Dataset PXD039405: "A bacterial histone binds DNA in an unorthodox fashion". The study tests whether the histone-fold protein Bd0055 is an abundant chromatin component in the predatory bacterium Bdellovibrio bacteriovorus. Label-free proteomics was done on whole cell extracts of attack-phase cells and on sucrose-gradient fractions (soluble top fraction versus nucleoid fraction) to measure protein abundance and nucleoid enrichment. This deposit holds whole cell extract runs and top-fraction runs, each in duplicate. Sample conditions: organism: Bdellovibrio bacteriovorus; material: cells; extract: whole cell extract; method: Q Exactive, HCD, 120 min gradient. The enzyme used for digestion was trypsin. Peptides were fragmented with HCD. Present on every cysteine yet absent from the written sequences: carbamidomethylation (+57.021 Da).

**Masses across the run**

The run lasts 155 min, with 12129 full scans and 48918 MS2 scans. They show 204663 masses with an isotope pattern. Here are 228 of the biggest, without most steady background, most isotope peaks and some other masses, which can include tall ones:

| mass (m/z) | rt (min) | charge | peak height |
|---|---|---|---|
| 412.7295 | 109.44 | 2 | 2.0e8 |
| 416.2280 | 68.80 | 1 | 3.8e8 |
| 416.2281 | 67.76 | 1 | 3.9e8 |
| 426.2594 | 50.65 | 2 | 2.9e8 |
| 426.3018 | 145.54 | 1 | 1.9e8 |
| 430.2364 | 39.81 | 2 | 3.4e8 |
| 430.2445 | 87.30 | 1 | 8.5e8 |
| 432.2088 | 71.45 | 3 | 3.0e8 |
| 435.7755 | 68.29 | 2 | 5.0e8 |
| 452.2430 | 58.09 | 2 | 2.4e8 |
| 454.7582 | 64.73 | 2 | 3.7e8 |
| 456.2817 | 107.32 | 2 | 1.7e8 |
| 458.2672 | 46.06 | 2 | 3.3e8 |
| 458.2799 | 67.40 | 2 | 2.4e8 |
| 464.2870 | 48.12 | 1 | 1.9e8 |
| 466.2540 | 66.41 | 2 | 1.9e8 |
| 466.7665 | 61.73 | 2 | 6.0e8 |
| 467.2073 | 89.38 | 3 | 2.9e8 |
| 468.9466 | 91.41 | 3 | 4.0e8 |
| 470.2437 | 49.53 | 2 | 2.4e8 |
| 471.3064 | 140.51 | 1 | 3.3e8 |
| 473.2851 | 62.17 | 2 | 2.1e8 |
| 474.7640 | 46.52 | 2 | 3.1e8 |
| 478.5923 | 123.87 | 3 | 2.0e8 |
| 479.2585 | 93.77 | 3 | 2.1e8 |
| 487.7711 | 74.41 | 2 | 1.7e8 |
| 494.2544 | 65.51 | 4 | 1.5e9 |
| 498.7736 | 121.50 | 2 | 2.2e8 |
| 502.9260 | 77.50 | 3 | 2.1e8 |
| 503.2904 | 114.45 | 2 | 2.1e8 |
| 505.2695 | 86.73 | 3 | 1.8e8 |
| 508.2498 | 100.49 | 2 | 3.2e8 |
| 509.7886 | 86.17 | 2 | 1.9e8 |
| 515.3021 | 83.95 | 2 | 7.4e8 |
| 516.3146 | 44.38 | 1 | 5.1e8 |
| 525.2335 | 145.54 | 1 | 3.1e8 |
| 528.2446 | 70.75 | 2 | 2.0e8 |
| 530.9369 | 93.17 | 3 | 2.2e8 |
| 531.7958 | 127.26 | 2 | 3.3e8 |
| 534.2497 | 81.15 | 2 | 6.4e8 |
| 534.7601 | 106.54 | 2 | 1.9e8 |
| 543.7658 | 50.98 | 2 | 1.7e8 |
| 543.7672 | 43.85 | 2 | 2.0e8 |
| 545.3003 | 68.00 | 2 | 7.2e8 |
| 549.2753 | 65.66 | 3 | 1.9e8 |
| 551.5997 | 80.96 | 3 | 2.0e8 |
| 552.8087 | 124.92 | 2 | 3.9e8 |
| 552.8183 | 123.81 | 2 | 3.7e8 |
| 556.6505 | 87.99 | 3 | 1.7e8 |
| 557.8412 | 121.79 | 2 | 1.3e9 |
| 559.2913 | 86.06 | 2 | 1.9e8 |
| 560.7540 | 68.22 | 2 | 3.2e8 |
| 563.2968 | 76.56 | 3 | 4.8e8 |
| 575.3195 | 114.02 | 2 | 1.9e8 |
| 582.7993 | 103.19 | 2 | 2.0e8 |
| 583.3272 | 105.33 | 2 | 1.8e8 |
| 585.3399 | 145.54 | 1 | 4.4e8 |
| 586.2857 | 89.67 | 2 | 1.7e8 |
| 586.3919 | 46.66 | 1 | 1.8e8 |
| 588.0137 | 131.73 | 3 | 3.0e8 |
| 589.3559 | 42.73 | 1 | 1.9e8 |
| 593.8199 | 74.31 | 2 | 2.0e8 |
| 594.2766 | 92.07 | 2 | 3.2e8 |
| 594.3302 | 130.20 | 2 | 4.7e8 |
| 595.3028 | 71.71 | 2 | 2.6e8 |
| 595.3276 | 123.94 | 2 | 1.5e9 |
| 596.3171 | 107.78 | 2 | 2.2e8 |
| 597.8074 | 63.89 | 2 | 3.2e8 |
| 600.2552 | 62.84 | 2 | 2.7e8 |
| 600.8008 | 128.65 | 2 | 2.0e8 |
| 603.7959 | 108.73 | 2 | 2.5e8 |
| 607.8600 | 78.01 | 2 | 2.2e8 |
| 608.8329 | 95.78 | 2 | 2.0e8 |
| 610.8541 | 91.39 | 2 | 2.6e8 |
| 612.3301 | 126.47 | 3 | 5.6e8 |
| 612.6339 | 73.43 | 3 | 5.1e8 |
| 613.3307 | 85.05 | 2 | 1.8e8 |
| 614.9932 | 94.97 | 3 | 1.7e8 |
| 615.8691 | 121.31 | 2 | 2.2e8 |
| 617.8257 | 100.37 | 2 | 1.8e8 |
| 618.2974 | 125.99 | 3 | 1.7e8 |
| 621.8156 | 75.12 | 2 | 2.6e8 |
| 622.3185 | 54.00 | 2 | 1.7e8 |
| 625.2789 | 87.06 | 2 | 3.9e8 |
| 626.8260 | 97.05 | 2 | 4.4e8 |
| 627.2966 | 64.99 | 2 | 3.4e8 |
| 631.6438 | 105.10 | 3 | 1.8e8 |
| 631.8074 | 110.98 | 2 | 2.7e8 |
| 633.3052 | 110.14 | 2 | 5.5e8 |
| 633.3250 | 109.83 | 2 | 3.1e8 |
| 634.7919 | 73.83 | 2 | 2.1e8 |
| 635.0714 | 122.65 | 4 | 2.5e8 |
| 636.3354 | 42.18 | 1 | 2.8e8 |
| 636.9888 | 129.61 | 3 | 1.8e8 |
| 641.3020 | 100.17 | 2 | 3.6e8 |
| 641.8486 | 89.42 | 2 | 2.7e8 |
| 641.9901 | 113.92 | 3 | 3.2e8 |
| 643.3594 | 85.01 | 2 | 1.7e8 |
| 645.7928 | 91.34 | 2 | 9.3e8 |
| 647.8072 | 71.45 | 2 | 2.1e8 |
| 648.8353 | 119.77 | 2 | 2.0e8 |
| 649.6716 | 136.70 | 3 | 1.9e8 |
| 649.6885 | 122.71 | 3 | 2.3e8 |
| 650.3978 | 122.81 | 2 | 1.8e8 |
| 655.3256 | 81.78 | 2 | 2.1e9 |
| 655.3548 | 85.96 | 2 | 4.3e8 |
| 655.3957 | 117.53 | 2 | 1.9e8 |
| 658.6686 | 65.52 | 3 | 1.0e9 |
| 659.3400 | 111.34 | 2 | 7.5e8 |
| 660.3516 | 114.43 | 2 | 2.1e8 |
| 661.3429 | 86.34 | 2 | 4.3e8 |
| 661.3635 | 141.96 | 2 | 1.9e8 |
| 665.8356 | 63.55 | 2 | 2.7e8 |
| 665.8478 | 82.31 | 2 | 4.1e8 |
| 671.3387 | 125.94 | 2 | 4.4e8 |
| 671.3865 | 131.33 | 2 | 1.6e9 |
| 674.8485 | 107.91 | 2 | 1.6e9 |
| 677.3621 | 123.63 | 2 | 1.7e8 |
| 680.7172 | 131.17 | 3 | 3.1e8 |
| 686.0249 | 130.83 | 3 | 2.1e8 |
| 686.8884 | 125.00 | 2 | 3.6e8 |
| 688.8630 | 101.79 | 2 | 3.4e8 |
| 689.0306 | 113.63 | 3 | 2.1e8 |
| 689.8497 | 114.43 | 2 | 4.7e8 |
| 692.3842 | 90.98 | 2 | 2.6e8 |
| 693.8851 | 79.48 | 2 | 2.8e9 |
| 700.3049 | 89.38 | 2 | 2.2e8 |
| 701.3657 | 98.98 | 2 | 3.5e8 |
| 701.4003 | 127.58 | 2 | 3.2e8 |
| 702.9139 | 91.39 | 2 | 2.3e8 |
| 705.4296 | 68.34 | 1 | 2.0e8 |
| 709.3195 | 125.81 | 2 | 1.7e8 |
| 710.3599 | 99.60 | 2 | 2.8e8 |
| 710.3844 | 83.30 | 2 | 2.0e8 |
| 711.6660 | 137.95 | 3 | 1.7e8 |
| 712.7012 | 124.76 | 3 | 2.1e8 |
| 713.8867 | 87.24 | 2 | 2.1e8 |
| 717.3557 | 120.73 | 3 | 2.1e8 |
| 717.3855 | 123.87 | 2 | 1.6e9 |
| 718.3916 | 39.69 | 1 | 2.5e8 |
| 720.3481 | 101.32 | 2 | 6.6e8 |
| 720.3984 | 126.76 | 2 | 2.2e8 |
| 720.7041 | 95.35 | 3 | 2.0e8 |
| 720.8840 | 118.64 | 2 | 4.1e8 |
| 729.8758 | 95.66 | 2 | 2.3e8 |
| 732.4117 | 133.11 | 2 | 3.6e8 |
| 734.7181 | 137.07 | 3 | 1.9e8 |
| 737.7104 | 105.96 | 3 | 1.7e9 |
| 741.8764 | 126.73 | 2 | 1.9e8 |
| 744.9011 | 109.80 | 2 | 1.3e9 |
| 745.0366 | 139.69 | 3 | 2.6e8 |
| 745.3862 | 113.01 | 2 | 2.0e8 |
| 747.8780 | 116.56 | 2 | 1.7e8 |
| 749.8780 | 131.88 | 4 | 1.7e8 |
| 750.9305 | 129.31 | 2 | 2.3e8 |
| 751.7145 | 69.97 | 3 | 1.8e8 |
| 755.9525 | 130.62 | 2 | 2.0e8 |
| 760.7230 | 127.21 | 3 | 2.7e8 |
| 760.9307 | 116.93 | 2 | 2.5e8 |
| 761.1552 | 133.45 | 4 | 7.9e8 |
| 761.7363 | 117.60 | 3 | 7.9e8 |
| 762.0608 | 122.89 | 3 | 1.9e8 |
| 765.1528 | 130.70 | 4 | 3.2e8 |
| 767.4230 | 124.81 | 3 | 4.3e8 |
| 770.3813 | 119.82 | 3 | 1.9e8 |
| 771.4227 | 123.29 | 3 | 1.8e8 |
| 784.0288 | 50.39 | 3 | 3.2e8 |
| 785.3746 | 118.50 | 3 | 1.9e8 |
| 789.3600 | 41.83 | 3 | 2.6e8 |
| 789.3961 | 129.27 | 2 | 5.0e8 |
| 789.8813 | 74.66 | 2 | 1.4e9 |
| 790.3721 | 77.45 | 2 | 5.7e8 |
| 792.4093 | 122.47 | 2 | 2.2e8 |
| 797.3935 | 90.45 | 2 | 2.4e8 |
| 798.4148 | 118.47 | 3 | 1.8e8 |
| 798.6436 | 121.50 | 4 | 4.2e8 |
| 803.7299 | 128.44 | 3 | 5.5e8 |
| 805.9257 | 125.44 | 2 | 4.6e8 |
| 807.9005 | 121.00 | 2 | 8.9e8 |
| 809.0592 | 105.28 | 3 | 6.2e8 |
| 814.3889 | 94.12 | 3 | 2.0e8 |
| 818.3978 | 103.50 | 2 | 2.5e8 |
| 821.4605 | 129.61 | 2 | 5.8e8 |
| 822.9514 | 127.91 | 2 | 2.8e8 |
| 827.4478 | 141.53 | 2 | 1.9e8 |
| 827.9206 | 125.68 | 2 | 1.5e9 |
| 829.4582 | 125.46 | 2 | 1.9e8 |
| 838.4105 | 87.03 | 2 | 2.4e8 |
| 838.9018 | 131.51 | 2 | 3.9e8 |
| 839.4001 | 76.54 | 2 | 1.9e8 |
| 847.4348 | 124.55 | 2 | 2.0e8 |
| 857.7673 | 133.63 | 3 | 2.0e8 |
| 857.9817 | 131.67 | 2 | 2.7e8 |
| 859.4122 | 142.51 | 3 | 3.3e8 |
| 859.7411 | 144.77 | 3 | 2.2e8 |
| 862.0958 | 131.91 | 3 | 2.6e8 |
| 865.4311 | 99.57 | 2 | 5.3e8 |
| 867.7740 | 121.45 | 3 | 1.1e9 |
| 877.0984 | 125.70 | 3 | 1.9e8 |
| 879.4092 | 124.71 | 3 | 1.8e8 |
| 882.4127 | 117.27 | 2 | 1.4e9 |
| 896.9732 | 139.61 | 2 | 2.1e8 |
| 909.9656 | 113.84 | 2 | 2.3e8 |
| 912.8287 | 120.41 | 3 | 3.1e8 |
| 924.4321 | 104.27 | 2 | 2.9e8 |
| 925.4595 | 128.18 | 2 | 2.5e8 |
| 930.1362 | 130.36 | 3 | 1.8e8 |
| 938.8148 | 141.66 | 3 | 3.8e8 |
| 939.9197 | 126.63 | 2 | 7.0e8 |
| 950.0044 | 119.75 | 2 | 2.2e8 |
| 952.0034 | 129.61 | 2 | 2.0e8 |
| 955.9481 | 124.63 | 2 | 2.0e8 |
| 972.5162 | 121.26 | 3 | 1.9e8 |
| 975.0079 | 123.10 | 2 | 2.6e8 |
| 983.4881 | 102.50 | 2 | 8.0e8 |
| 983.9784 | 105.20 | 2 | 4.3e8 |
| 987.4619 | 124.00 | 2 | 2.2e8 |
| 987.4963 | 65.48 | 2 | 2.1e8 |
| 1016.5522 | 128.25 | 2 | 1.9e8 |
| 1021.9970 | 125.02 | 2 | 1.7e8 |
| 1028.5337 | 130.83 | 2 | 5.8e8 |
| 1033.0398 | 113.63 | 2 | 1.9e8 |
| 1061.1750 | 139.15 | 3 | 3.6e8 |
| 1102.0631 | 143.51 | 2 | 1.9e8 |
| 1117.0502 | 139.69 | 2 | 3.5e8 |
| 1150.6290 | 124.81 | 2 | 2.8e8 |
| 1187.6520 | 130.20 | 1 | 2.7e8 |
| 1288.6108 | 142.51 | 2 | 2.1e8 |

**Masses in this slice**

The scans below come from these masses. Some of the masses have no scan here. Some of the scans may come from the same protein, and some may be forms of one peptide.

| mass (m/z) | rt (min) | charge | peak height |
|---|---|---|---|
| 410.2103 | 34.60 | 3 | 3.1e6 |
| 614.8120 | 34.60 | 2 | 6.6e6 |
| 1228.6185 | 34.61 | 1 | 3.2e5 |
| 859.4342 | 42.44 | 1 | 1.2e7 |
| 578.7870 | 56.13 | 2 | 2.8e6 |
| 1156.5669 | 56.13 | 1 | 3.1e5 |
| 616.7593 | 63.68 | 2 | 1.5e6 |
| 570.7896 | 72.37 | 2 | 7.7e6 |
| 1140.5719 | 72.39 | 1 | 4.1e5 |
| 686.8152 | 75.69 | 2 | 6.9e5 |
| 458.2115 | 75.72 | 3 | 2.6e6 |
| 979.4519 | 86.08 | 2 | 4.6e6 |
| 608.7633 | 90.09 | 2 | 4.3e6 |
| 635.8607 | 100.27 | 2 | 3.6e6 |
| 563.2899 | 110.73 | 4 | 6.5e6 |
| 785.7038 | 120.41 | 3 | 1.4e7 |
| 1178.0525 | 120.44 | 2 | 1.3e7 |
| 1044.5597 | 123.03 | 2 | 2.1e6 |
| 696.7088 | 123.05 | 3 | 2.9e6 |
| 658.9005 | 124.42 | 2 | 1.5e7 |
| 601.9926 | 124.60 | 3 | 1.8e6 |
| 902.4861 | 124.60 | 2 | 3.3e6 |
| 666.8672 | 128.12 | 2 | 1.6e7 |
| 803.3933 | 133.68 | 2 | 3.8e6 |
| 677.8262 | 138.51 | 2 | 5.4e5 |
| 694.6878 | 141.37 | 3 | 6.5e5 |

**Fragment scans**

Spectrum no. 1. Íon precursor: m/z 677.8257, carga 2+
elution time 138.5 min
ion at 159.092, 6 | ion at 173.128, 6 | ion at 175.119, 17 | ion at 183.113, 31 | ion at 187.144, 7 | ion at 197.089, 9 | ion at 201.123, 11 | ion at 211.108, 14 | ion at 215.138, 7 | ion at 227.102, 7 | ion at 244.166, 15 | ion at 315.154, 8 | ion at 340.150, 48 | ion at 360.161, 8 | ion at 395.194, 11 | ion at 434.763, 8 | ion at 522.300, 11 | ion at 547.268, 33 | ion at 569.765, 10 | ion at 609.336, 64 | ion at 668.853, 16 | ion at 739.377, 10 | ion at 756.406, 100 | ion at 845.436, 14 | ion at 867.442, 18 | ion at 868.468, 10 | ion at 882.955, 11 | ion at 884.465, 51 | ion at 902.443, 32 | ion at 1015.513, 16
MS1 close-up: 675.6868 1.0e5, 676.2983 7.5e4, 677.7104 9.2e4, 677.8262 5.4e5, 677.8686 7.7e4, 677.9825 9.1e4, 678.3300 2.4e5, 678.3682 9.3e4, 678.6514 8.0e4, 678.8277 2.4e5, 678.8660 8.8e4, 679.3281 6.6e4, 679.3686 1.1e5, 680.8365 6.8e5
Likeliest peptide: [Gln->pyro-Glu]-QVEMQFSSFLR (prob. 0.99)
Fragment ions: 756.406 y6, 609.336 y5, 884.465 y7, 340.150 b3, 183.113 a2, 867.442 y7-NH3, 175.119 y1, 1015.513 y8, 211.108 b2, 522.300 y4, 739.377 y6-NH3, 360.161 int VEM

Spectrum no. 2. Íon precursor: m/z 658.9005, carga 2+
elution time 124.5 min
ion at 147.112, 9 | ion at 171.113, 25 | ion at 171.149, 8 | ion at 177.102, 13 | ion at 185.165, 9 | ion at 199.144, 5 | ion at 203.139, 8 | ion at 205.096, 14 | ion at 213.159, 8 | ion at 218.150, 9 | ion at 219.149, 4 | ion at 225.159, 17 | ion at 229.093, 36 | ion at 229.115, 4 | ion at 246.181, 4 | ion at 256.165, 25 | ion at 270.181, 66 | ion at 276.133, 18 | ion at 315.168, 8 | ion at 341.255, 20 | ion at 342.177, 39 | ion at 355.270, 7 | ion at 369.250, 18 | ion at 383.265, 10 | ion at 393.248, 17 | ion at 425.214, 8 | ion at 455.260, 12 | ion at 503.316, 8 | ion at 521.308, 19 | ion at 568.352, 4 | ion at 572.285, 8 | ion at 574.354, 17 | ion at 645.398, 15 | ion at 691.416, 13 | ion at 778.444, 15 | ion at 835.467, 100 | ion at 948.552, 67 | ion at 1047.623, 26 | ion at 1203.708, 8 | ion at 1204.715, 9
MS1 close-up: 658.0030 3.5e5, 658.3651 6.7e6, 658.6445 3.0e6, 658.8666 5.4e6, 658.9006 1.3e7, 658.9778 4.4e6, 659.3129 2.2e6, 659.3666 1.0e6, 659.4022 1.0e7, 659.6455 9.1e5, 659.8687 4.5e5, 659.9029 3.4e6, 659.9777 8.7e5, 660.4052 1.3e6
Likeliest peptide: IGVVLGSGLGAFVK (prob. 0.99)
Fragment ions: 835.467 y9, 948.552 y10, 270.181 b3, 1047.623 y11, 256.165 int GVV, 171.113 b2, 341.255 a4, 521.308 y5, 276.133 int GAF, 369.250 b4, 393.248 y3, 778.444 y8, 691.416 y7, 185.165 int VL-CO, 147.112 y1, 1204.715 y13 isotope, 315.168 int LGSG, 1203.708 y13, 171.149 int VV-CO, 213.159 int VL, 199.144 int VV, 246.181 y2

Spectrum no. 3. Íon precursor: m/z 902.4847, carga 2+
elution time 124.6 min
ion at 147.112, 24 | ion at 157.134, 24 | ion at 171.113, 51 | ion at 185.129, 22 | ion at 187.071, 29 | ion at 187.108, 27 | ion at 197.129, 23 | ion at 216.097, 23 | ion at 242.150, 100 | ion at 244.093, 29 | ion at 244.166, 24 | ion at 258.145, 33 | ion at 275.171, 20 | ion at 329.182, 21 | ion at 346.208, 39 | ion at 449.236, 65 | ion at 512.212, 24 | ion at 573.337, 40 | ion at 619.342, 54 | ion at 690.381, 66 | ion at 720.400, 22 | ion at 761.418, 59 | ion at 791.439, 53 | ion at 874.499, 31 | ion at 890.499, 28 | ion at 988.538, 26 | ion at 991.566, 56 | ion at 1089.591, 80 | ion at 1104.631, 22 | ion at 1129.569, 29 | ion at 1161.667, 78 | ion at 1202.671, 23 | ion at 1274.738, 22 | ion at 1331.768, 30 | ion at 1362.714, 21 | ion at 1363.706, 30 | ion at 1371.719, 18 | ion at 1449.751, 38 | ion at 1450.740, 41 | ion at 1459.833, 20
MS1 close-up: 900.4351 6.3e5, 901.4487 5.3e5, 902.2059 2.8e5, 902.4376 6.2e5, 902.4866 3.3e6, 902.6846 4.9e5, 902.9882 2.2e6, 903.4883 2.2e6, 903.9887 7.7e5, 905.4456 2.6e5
Likeliest peptide: VAALSCITNLAAGISSQK (prob. 0.98)
Fragment ions: 242.150 b3, 1089.591 y11, 690.381 y7, 449.236 y4, 761.418 y8, 619.342 y6, 171.113 b2, 1449.751 y14, 258.145 y2-NH3, 874.499 y9, 1363.706 y13 isotope, 988.538 y10, 157.134 int AL-CO, 147.112 y1, 216.097 int TN, 1202.671 y12, 185.129 int AL, 329.182 int ITN, 1362.714 y13, 275.171 y2

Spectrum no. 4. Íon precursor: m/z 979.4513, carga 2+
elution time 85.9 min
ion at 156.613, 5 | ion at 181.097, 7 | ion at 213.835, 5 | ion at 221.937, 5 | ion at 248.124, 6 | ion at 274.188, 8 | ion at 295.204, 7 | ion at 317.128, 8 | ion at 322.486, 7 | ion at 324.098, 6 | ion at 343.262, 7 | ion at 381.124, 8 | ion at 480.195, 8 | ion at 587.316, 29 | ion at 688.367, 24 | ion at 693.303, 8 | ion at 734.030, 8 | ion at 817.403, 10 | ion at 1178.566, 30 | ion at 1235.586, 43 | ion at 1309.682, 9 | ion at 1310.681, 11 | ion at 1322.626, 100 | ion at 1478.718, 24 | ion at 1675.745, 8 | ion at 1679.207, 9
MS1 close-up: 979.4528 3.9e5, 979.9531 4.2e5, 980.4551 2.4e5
Likeliest peptide: GVYCGVSGPTYETPSEVR (prob. 0.90)
Fragment ions: 1322.626 y12, 1235.586 y11, 1178.566 y10, 587.316 y5, 688.367 y6, 1478.718 y14, 817.403 y7, 480.195 b4, 317.128 int CGV, 274.188 y2, 381.124 int YCG

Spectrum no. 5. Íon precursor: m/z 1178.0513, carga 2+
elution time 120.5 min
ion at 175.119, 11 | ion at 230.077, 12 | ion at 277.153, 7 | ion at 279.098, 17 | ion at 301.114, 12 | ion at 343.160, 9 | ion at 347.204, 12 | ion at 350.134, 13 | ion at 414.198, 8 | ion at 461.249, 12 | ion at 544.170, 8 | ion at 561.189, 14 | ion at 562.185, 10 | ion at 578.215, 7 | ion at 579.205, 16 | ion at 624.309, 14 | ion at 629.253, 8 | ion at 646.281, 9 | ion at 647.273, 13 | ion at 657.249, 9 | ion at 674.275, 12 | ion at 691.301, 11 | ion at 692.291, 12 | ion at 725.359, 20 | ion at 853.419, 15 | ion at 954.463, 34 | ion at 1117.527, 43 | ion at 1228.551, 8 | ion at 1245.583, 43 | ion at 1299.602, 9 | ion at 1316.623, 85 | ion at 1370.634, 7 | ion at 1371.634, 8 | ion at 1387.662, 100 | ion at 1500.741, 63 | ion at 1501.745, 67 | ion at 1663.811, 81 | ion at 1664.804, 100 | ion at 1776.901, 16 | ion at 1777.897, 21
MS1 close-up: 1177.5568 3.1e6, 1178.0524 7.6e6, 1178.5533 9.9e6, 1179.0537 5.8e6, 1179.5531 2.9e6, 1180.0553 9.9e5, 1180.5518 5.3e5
Likeliest peptide: YDANNIYLAAQYTQTYNATR at M+1 (prob. 0.90)
Fragment ions: 1387.662 y12, 1664.804 y14 isotope, 1316.623 y11, 1663.811 y14, 1501.745 y13 isotope, 1500.741 y13, 1245.583 y10, 1117.527 y9, 954.463 y8, 1777.897 y15 isotope, 725.359 y6, 279.098 b2, 1776.901 y15, 853.419 y7, 624.309 y5, 561.189 b5-NH3, 350.134 b3, 674.275 b6-NH3, 301.114 int DAN, 461.249 y4, 347.204 y3, 175.119 y1, 691.301 b6, 1299.602 y11-NH3, 1371.634 y12-NH3 isotope, 1228.551 y10-NH3, 277.153 int IY, 578.215 b5, 1370.634 y12-NH3

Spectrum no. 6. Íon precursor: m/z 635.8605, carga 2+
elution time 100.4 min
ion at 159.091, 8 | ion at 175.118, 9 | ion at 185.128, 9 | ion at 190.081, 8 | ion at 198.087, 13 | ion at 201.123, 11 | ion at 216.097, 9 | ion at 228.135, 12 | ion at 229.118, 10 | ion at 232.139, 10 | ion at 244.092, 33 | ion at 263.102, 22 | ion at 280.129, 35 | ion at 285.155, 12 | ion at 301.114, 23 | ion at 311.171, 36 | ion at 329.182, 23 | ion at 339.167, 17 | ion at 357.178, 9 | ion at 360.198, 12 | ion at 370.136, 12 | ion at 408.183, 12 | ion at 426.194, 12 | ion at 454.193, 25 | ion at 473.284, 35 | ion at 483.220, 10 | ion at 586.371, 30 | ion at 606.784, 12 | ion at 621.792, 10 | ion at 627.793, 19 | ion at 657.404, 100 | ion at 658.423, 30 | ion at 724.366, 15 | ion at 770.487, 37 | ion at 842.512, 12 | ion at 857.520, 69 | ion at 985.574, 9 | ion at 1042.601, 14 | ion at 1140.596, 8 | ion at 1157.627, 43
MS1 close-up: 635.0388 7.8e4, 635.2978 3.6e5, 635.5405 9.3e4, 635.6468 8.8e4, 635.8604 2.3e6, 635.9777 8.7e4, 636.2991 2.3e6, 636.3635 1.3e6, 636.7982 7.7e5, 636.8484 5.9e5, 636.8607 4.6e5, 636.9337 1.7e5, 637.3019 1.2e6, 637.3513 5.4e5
Likeliest peptide: IN[Deamidated]GQSIAILQGR (prob. 0.99)
Fragment ions: 657.404 y6, 857.520 y8, 1157.627 y11, 770.487 y7, 311.171 int QSI-H2O, 473.284 y4, 586.371 y5, 329.182 int QSI, 301.114 int N[Deamidated]GQ, 1042.601 y10, 198.087 int QS-H2O, 360.198 y3, 201.123 a2, 229.118 b2, 232.139 y2, 483.220 b5-H2O, 175.118 y1, 185.128 int IA, 985.574 y9, 216.097 int QS, 1140.596 y11-NH3

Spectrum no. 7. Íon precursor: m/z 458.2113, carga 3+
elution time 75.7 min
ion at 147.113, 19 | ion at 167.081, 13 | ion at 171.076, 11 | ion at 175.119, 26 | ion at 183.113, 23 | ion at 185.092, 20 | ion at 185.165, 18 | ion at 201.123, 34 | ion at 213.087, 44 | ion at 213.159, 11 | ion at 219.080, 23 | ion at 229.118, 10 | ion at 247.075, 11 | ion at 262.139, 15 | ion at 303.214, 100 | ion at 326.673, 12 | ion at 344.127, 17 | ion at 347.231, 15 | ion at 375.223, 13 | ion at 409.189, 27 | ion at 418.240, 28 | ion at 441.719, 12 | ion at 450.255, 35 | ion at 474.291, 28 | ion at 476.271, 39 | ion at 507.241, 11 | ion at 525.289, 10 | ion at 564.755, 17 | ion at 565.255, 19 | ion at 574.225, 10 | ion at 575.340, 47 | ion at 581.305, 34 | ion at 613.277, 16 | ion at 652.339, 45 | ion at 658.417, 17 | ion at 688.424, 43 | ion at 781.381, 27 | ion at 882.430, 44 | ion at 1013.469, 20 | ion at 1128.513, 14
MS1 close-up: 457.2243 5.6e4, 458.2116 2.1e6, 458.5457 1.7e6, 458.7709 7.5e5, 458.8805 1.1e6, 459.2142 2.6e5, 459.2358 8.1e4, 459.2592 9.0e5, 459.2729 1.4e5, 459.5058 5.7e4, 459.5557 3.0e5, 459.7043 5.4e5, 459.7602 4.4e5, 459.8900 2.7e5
Likeliest peptide: FPDMTEAYDKR (prob. 0.99)
Fragment ions: 303.214 y2, 652.339 y5, 882.430 y7, 213.087 int PD, 581.305 y4, 418.240 y3, 409.189 y10+++, 781.381 y6, 175.119 y1, 219.080 int DM-CO, 185.092 int PD-CO, 1013.469 y8, 565.255 y9++ isotope, 564.755 y9++, 344.127 int PDM, 613.277 y10++, 1128.513 y9, 441.719 y7++, 326.673 y5++, 247.075 int DM, 507.241 y8++, 574.225 b5-H2O

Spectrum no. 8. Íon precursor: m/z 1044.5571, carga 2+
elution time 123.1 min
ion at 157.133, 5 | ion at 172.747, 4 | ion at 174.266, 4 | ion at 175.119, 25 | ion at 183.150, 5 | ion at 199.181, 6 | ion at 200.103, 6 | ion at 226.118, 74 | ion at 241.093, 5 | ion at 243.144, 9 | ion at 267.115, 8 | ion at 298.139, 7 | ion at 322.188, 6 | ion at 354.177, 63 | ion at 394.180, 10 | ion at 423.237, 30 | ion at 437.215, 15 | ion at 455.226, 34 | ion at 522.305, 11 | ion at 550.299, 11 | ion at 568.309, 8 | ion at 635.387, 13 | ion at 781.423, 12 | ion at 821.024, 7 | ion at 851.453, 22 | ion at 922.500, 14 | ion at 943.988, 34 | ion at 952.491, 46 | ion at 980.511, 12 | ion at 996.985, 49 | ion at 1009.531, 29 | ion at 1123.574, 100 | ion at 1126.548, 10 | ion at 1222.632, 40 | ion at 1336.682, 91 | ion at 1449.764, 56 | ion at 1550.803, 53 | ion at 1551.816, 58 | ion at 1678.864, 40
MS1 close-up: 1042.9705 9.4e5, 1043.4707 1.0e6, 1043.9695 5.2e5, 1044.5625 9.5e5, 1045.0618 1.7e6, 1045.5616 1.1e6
Likeliest peptide: ALPQQTLNVNSASELVTFR (prob. 0.99)
Fragment ions: 1123.574 y10, 1336.682 y12, 226.118 int PQ, 354.177 int PQQ, 1551.816 y14 isotope, 1449.764 y13, 1550.803 y14, 952.491 y17++, 1678.864 y15, 1222.632 y11, 943.988 y17-NH3++, 455.226 int PQQT, 423.237 y3, 1009.531 y9, 175.119 y1, 851.453 y7, 922.500 y8, 635.387 y5, 522.305 y4, 568.309 int PQQTL, 322.188 y2, 157.133 a2

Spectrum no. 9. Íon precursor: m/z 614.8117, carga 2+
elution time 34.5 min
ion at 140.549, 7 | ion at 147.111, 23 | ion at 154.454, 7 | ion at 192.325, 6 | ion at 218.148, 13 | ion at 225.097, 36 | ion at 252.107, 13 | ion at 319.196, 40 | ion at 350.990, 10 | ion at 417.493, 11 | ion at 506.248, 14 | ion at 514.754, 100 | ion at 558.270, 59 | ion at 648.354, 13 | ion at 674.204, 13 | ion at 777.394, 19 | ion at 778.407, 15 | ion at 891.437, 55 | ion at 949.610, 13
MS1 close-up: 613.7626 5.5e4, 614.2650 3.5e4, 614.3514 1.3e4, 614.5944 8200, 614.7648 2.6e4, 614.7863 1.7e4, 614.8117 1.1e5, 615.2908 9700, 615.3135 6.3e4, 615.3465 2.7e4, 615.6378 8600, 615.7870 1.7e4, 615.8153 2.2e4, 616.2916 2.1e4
Likeliest peptide: LSHNEVTETAK (prob. 0.99)
Fragment ions: 514.754 y9++, 558.270 y10++, 891.437 y8, 319.196 y3, 225.097 int SH, 147.111 y1, 777.394 y7, 506.248 b9++, 252.107 int HN, 218.148 y2, 648.354 y6

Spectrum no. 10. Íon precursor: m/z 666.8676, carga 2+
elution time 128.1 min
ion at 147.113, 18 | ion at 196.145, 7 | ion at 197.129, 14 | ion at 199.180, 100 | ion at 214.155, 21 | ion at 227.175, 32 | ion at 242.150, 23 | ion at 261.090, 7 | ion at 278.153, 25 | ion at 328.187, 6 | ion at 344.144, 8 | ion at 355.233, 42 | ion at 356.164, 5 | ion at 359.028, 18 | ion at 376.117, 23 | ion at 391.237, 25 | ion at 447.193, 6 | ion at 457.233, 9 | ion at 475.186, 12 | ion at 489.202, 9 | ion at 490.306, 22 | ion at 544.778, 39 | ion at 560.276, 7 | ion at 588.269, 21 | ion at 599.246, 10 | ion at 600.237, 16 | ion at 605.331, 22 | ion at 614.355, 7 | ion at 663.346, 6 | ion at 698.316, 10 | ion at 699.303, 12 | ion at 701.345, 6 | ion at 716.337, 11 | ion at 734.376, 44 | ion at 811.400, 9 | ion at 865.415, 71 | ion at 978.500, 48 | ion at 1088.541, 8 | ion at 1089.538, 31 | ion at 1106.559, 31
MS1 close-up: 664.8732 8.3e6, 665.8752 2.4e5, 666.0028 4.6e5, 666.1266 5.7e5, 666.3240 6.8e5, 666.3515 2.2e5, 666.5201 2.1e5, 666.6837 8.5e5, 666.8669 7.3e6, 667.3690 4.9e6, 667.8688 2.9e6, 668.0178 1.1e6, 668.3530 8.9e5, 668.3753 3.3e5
Likeliest peptide: LIQIMEDVLMK (prob. 0.99)
Fragment ions: 199.180 a2, 865.415 y7, 978.500 y8, 734.376 y6, 355.233 b3, 544.778 y9-H2O++, 227.175 b2, 1106.559 y9, 1089.538 y9-NH3, 391.237 y3, 278.153 y2, 376.117 int MED, 242.150 int IQ, 605.331 y5, 490.306 y4, 214.155 int IQ-CO, 147.113 y1, 475.186 int MEDV, 457.233 int EDVL, 489.202 int IMED, 1088.541 y9-H2O, 344.144 int EDV, 261.090 int ME, 328.187 int DVL

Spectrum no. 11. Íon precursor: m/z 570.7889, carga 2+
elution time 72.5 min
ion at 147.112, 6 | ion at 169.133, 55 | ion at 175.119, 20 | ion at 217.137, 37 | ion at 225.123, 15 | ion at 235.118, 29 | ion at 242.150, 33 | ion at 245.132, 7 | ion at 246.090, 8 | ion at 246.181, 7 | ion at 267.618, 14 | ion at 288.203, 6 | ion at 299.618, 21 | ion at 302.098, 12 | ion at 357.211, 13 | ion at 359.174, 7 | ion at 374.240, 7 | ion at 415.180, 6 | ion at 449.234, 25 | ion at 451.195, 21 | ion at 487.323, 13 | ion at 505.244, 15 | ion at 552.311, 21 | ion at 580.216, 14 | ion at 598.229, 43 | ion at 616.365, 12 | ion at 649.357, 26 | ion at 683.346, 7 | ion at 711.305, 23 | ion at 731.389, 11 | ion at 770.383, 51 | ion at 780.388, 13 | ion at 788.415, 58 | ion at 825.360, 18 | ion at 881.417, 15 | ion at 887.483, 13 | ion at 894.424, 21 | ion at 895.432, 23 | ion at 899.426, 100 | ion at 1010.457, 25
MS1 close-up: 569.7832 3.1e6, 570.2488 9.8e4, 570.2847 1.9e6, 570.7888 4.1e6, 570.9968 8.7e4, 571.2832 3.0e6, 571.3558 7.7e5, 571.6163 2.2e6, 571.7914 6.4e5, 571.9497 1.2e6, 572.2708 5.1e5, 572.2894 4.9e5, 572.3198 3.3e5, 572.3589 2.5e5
Likeliest peptide: LQESMTYIR (prob. 0.99)
Fragment ions: 899.426 y7, 770.383 y6, 242.150 b2, 1010.457 y8-NH3, 552.311 y4, 175.119 y1, 225.123 b2-NH3, 881.417 y7-H2O, 505.244 y8-H2O++, 683.346 y5, 288.203 y2
Another precursor seems to contribute: HPSEM[Oxidation]LNVGDEIQVK (3+), giving 147.112 y1, 235.118 b2, 246.181 y2, 374.240 y3, 451.195 b4, 487.323 y4, 598.229 b5, 616.365 y5, 731.389 y6, 788.415 y7, 887.483 y8

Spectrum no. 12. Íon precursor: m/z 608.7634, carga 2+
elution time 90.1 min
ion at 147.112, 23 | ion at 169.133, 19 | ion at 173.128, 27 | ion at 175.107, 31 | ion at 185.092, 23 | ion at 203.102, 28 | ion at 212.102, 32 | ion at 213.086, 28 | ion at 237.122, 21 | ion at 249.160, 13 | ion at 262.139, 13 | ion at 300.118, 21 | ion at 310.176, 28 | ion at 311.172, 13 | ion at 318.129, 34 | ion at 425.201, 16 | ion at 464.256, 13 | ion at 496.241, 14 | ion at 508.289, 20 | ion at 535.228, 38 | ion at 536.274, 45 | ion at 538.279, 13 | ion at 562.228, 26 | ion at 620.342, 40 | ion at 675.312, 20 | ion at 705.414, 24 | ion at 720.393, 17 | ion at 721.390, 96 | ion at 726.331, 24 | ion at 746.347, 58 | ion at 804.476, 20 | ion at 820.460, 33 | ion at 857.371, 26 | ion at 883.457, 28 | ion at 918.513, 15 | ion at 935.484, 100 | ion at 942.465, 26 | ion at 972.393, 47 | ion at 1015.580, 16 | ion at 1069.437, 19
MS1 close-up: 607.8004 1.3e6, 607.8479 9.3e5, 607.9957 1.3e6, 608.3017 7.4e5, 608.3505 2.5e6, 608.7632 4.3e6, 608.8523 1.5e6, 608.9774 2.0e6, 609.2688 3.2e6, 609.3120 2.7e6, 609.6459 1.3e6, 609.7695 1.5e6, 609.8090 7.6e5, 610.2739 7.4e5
Relative to scan 7, the neutral mass is about 156.10 Da lighter. Moved by the same mass: scan 7's y2 to 147.112 (y1 here), y3 to 262.139 (y2 here), y4 to 425.201 (y3 here), y5 to 496.241 (y4 here), y7 to 726.331 (y6 here).
Likeliest peptide: FPDMTEAYDK (prob. 0.99)
Fragment ions: 972.393 y8, 535.228 y9++, 857.371 y7, 726.331 y6, 147.112 y1, 1069.437 y9, 425.201 y3, 496.241 y4, 262.139 y2

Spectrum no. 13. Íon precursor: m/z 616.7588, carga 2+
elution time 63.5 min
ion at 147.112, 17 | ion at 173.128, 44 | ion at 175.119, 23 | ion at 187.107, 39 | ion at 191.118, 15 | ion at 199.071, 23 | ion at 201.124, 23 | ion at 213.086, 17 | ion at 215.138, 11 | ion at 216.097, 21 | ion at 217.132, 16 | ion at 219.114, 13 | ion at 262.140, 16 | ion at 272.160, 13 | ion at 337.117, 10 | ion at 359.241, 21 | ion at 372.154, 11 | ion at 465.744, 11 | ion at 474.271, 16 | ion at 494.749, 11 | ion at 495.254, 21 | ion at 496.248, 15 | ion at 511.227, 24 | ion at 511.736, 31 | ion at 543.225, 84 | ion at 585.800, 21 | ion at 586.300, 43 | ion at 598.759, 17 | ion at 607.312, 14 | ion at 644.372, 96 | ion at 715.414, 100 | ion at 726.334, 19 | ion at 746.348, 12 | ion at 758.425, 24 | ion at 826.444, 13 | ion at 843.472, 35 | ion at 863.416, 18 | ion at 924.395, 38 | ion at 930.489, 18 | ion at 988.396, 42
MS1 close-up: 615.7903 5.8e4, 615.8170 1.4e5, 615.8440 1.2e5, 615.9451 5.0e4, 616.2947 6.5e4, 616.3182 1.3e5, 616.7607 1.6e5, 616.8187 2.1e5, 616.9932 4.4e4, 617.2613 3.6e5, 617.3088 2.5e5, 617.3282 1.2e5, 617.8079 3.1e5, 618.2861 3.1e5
Compared with scan 12, this peptide measures about 15.99 Da heavier. Shared peaks include scan 12's y1, y2, y4 and y6. Shifted by that mass, divided by the ion's charge: scan 12's y8 to 988.396, y9++ to 543.225.
Likeliest peptide: FPDM[Oxidation]TEAYDK (prob. 0.99)
Fragment ions: 543.225 y9++, 988.396 y8, 924.395 y8-CH4SO, 511.227 y9-CH4SO++, 726.334 y6, 147.112 y1, 262.140 y2, 217.132 a2, 496.248 y4

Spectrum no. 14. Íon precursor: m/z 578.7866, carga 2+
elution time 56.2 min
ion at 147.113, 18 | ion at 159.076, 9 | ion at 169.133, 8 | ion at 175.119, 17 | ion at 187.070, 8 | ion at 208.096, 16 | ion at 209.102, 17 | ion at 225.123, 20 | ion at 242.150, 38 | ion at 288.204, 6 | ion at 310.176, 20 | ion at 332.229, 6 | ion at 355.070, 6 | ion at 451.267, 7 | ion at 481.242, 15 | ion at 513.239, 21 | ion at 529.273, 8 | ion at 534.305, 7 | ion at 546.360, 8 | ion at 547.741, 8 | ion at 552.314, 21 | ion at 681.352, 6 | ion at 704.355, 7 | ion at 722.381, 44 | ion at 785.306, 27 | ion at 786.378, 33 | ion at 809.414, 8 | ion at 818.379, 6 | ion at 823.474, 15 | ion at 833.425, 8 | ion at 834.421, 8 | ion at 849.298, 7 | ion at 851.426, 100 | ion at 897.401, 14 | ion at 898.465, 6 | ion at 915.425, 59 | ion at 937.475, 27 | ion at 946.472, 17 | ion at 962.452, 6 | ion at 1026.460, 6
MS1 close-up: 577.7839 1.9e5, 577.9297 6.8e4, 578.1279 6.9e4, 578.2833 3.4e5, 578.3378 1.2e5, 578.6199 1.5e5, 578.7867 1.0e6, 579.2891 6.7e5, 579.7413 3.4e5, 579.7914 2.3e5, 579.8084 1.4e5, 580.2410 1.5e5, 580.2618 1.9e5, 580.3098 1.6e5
Relative to scan 11, the neutral mass is about 16.00 Da heavier. Recurring here: scan 11's b2, y1, y2 and y4. Shifted by that mass: scan 11's y6 to 786.378, y7 to 915.425.
Likeliest peptide: LQESM[Oxidation]TYIR (prob. 0.99)
Fragment ions: 851.426 y7-CH4SO, 915.425 y7, 722.381 y6-CH4SO, 242.150 b2, 786.378 y6, 552.314 y4, 513.239 y8-H2O++, 225.123 b2-NH3, 175.119 y1, 451.267 y3, 534.305 y4-H2O, 1026.460 y8-NH3, 288.204 y2

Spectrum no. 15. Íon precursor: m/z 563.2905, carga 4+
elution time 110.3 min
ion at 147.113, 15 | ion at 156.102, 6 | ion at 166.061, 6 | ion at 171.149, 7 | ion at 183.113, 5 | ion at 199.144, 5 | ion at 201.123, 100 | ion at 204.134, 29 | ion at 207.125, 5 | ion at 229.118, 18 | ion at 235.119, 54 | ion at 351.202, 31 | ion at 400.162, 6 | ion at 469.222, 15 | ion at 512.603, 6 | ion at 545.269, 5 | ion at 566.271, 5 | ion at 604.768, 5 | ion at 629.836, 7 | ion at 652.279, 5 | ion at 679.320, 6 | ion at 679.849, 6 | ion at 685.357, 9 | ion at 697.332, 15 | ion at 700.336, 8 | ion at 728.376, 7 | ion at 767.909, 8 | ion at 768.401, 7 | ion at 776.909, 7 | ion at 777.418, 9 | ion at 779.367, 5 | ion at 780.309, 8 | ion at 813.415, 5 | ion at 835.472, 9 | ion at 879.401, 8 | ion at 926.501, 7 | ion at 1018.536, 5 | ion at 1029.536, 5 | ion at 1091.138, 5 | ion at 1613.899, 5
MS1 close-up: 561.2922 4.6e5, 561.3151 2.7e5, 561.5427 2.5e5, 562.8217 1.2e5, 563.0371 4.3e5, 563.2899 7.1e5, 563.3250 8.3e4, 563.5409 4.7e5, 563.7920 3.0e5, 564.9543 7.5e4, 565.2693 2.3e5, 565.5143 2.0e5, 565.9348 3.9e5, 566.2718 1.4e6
Likeliest peptide: DIPHFSPPTVEGHSGNLIFGK at M+1 (prob. 0.90)
Fragment ions: 201.123 a2, 235.119 int PH, 351.202 y3, 204.134 y2, 229.118 b2, 469.222 int PHFS, 147.113 y1, 697.332 b6, 835.472 y8, 767.909 y15-H2O++, 728.376 y14++, 768.401 y15-NH3++, 776.909 y15++, 679.320 b6-H2O, 679.849 y13++, 1029.536 y10, 207.125 int PH-CO, 566.271 int PHFSP

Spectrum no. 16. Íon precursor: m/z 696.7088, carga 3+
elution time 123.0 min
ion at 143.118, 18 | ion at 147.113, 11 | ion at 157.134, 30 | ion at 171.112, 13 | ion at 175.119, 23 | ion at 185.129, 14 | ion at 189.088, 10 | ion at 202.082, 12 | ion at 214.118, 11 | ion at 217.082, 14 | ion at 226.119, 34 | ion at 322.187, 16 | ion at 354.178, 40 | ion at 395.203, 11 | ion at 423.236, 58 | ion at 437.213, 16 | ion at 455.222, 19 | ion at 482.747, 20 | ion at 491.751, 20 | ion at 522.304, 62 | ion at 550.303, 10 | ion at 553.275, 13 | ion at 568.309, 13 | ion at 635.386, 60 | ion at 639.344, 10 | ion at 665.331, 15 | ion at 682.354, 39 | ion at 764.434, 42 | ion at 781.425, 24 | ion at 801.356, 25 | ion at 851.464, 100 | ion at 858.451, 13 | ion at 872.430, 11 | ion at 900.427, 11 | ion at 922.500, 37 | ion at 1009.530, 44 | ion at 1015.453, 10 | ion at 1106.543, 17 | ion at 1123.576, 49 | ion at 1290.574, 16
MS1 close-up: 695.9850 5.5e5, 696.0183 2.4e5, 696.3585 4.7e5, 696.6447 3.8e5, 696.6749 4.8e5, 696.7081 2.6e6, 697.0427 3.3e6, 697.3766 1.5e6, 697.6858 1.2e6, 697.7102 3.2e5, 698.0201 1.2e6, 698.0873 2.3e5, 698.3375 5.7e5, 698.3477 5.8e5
Same neutral mass as scan 8, at another charge and at about the same time. Shared peaks include that scan's y2, y3, y4, y5, y7, y8, y9 and y10.
Likeliest peptide: ALPQQTLNVNSASELVTFR (prob. 0.99)
Fragment ions: 851.464 y7, 522.304 y4, 635.386 y5, 423.236 y3, 1123.576 y10, 1009.530 y9, 764.434 y6, 354.178 int PQQ, 682.354 int PQQTLN, 922.500 y8, 226.119 int PQ, 157.134 a2, 175.119 y1, 455.222 int PQQT, 1106.543 y10-NH3, 322.187 y2, 185.129 b2, 217.082 int SE, 568.309 int PQQTL, 202.082 int NS, 214.118 int NV, 189.088 int SE-CO, 639.344 b6

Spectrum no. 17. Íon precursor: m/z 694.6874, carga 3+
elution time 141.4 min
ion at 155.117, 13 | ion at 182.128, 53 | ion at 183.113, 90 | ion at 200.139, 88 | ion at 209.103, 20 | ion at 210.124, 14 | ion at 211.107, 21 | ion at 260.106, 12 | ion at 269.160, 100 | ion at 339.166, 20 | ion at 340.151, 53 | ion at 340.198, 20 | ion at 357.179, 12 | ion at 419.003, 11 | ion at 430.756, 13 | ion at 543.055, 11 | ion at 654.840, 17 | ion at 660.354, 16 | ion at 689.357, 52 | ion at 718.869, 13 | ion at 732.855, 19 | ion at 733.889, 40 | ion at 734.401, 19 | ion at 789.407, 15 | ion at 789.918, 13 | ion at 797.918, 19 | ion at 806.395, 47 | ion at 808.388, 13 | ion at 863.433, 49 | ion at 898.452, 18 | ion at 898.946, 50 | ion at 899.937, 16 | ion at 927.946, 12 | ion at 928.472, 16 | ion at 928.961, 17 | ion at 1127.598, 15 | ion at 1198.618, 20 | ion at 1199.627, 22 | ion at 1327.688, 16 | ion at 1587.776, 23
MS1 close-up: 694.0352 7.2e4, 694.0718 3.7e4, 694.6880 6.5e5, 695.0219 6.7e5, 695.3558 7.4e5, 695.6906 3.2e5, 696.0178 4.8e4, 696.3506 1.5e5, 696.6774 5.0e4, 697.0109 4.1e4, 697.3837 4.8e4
Likeliest peptide: QVEMQFSSFLREFIAHI (prob. 0.90)
Fragment ions: 269.160 y2, 200.139 a2, 340.151 b3-NH3, 898.946 b15-NH3++, 863.433 y14++, 806.395 b13-H2O++, 733.889 y12++, 211.107 b2-NH3, 339.166 b3-H2O, 340.198 y3, 209.103 int AH, 797.918 y13++, 732.855 b12-H2O++, 898.452 b15-H2O++, 660.354 y11++, 789.407 y13-NH3++, 210.124 b2-H2O, 260.106 int MQ, 357.179 b3, 927.946 y15++

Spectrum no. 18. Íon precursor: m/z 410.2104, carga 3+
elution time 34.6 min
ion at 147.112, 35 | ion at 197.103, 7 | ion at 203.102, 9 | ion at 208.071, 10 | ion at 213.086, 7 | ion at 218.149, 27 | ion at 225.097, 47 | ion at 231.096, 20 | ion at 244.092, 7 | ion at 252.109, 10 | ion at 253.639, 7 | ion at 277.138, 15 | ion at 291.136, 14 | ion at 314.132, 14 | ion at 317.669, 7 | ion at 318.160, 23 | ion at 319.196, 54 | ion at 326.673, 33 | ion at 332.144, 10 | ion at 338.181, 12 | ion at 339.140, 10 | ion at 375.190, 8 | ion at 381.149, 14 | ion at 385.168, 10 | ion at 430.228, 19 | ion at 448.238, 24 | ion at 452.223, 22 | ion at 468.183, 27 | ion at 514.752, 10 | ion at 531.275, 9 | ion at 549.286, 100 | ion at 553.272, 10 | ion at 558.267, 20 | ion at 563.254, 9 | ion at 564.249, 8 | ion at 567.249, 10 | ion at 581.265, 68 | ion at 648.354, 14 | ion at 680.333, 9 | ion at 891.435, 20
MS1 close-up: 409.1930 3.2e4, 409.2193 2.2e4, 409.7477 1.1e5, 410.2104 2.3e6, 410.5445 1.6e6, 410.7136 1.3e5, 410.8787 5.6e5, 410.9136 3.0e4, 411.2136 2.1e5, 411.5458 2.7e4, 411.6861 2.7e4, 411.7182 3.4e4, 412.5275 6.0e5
The same neutral mass as scan 9, in a different charge state and at about the same time. Recurring here: scan 9's y1, y2, y3, y6, y8, y9++ and y10++.
Likeliest peptide: LSHNEVTETAK (prob. 0.99)
Fragment ions: 549.286 y5, 581.265 b5, 319.196 y3, 225.097 int SH, 147.112 y1, 218.149 y2, 468.183 int SHNE, 448.238 y4, 452.223 b4, 891.435 y8, 231.096 int TE, 558.267 y10++, 430.228 y4-H2O, 291.136 b5++, 381.149 int HNE, 314.132 int TET-H2O, 648.354 y6, 338.181 b3, 339.140 int SHN, 252.109 int HN, 332.144 int TET, 553.272 a5, 514.752 y9++, 531.275 y5-H2O, 203.102 int TE-CO, 563.254 b5-H2O, 680.333 b6, 213.086 int TE-H2O, 197.103 int SH-CO, 244.092 int NE

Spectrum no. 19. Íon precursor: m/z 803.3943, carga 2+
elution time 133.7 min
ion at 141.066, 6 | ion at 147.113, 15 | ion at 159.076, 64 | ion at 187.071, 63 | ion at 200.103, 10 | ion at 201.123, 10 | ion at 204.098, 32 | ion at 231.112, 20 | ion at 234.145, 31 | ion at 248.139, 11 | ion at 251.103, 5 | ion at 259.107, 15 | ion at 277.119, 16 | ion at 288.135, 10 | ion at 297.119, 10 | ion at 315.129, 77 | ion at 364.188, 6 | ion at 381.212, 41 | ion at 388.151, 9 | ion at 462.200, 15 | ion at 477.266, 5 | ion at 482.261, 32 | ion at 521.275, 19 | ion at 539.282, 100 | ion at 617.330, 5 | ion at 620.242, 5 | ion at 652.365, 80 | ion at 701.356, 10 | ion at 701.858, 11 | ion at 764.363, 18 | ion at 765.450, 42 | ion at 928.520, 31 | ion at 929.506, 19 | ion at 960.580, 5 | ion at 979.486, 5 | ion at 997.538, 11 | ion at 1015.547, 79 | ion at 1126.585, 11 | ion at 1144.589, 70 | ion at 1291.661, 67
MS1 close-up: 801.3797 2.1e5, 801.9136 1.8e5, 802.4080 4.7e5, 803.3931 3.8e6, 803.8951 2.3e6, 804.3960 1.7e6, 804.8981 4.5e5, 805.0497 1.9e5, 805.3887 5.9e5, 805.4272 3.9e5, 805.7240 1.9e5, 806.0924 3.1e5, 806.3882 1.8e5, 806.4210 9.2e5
Likeliest peptide: DAQFESYLLGTFSK (prob. 0.99)
Fragment ions: 539.282 y5, 652.365 y6, 1015.547 y9, 315.129 b3, 1144.589 y10, 1291.661 y11, 159.076 a2, 187.071 b2, 765.450 y7, 381.212 y3, 482.261 y4, 234.145 y2, 928.520 y8, 521.275 y5-H2O, 277.119 int FE, 462.200 b4, 147.113 y1, 259.107 int FE-H2O, 997.538 y9-H2O, 1126.585 y10-H2O, 701.858 y12-H2O++ isotope, 297.119 b3-H2O, 701.356 y12-H2O++, 200.103 int AQ, 364.188 y3-NH3, 251.103 int SY

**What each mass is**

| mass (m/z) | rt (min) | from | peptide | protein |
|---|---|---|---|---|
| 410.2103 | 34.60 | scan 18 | LSHNEVTETAK | pnp |
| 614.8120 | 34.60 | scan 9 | LSHNEVTETAK | pnp |
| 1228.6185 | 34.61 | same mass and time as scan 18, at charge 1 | LSHNEVTETAK | pnp |
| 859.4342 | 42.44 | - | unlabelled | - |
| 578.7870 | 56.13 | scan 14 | LQESM[Oxidation]TYIR | pnp |
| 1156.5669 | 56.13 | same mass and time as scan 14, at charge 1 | LQESM[Oxidation]TYIR | pnp |
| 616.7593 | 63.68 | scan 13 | FPDM[Oxidation]TEAYDK | pnp |
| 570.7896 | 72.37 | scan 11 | LQESMTYIR | pnp |
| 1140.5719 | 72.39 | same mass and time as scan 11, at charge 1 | LQESMTYIR | pnp |
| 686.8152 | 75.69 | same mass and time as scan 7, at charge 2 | FPDMTEAYDKR | pnp |
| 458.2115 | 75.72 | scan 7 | FPDMTEAYDKR | pnp |
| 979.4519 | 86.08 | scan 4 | GVYCGVSGPTYETPSEVR | pnp |
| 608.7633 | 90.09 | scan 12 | FPDMTEAYDK | pnp |
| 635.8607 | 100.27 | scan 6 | IN[Deamidated]GQSIAILQGR | pnp |
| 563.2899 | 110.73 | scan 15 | DIPHFSPPTVEGHSGNLIFGK at M+1 | pnp |
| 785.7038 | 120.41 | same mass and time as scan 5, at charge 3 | YDANNIYLAAQYTQTYNATR at M+1 | ompC |
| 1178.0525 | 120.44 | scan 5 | YDANNIYLAAQYTQTYNATR at M+1 | ompC |
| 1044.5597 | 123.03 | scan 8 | ALPQQTLNVNSASELVTFR | menA |
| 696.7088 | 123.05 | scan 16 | ALPQQTLNVNSASELVTFR | menA |
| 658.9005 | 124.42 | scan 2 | IGVVLGSGLGAFVK | pnp |
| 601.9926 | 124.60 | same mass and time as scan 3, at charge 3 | VAALSCITNLAAGISSQK | pnp |
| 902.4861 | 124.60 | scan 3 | VAALSCITNLAAGISSQK | pnp |
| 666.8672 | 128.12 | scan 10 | LIQIMEDVLMK | pnp |
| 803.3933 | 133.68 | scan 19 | DAQFESYLLGTFSK | menA |
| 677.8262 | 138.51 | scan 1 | [Gln->pyro-Glu]-QVEMQFSSFLR | pnp |
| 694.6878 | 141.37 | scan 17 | QVEMQFSSFLREFIAHI | pnp |

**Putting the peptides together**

- Scans 1, 2, 3, 4, 6, 7, 9, 10, 11, 12, 13, 14, 15, 17 and 18: 12 peptides of Purine nucleoside phosphorylase (pnp, Q6MGR6). These scans cover residues 15-23, 32-45, 57-89, 161-182, 190-207 and 235-280 of its 280 residues.
- Scans 8, 16 and 19: 2 peptides of 1,4-dihydroxy-2-naphthoate octaprenyltransferase (menA, Q6MQB8). These scans cover residues 11-24 and 28-46 of its 355 residues.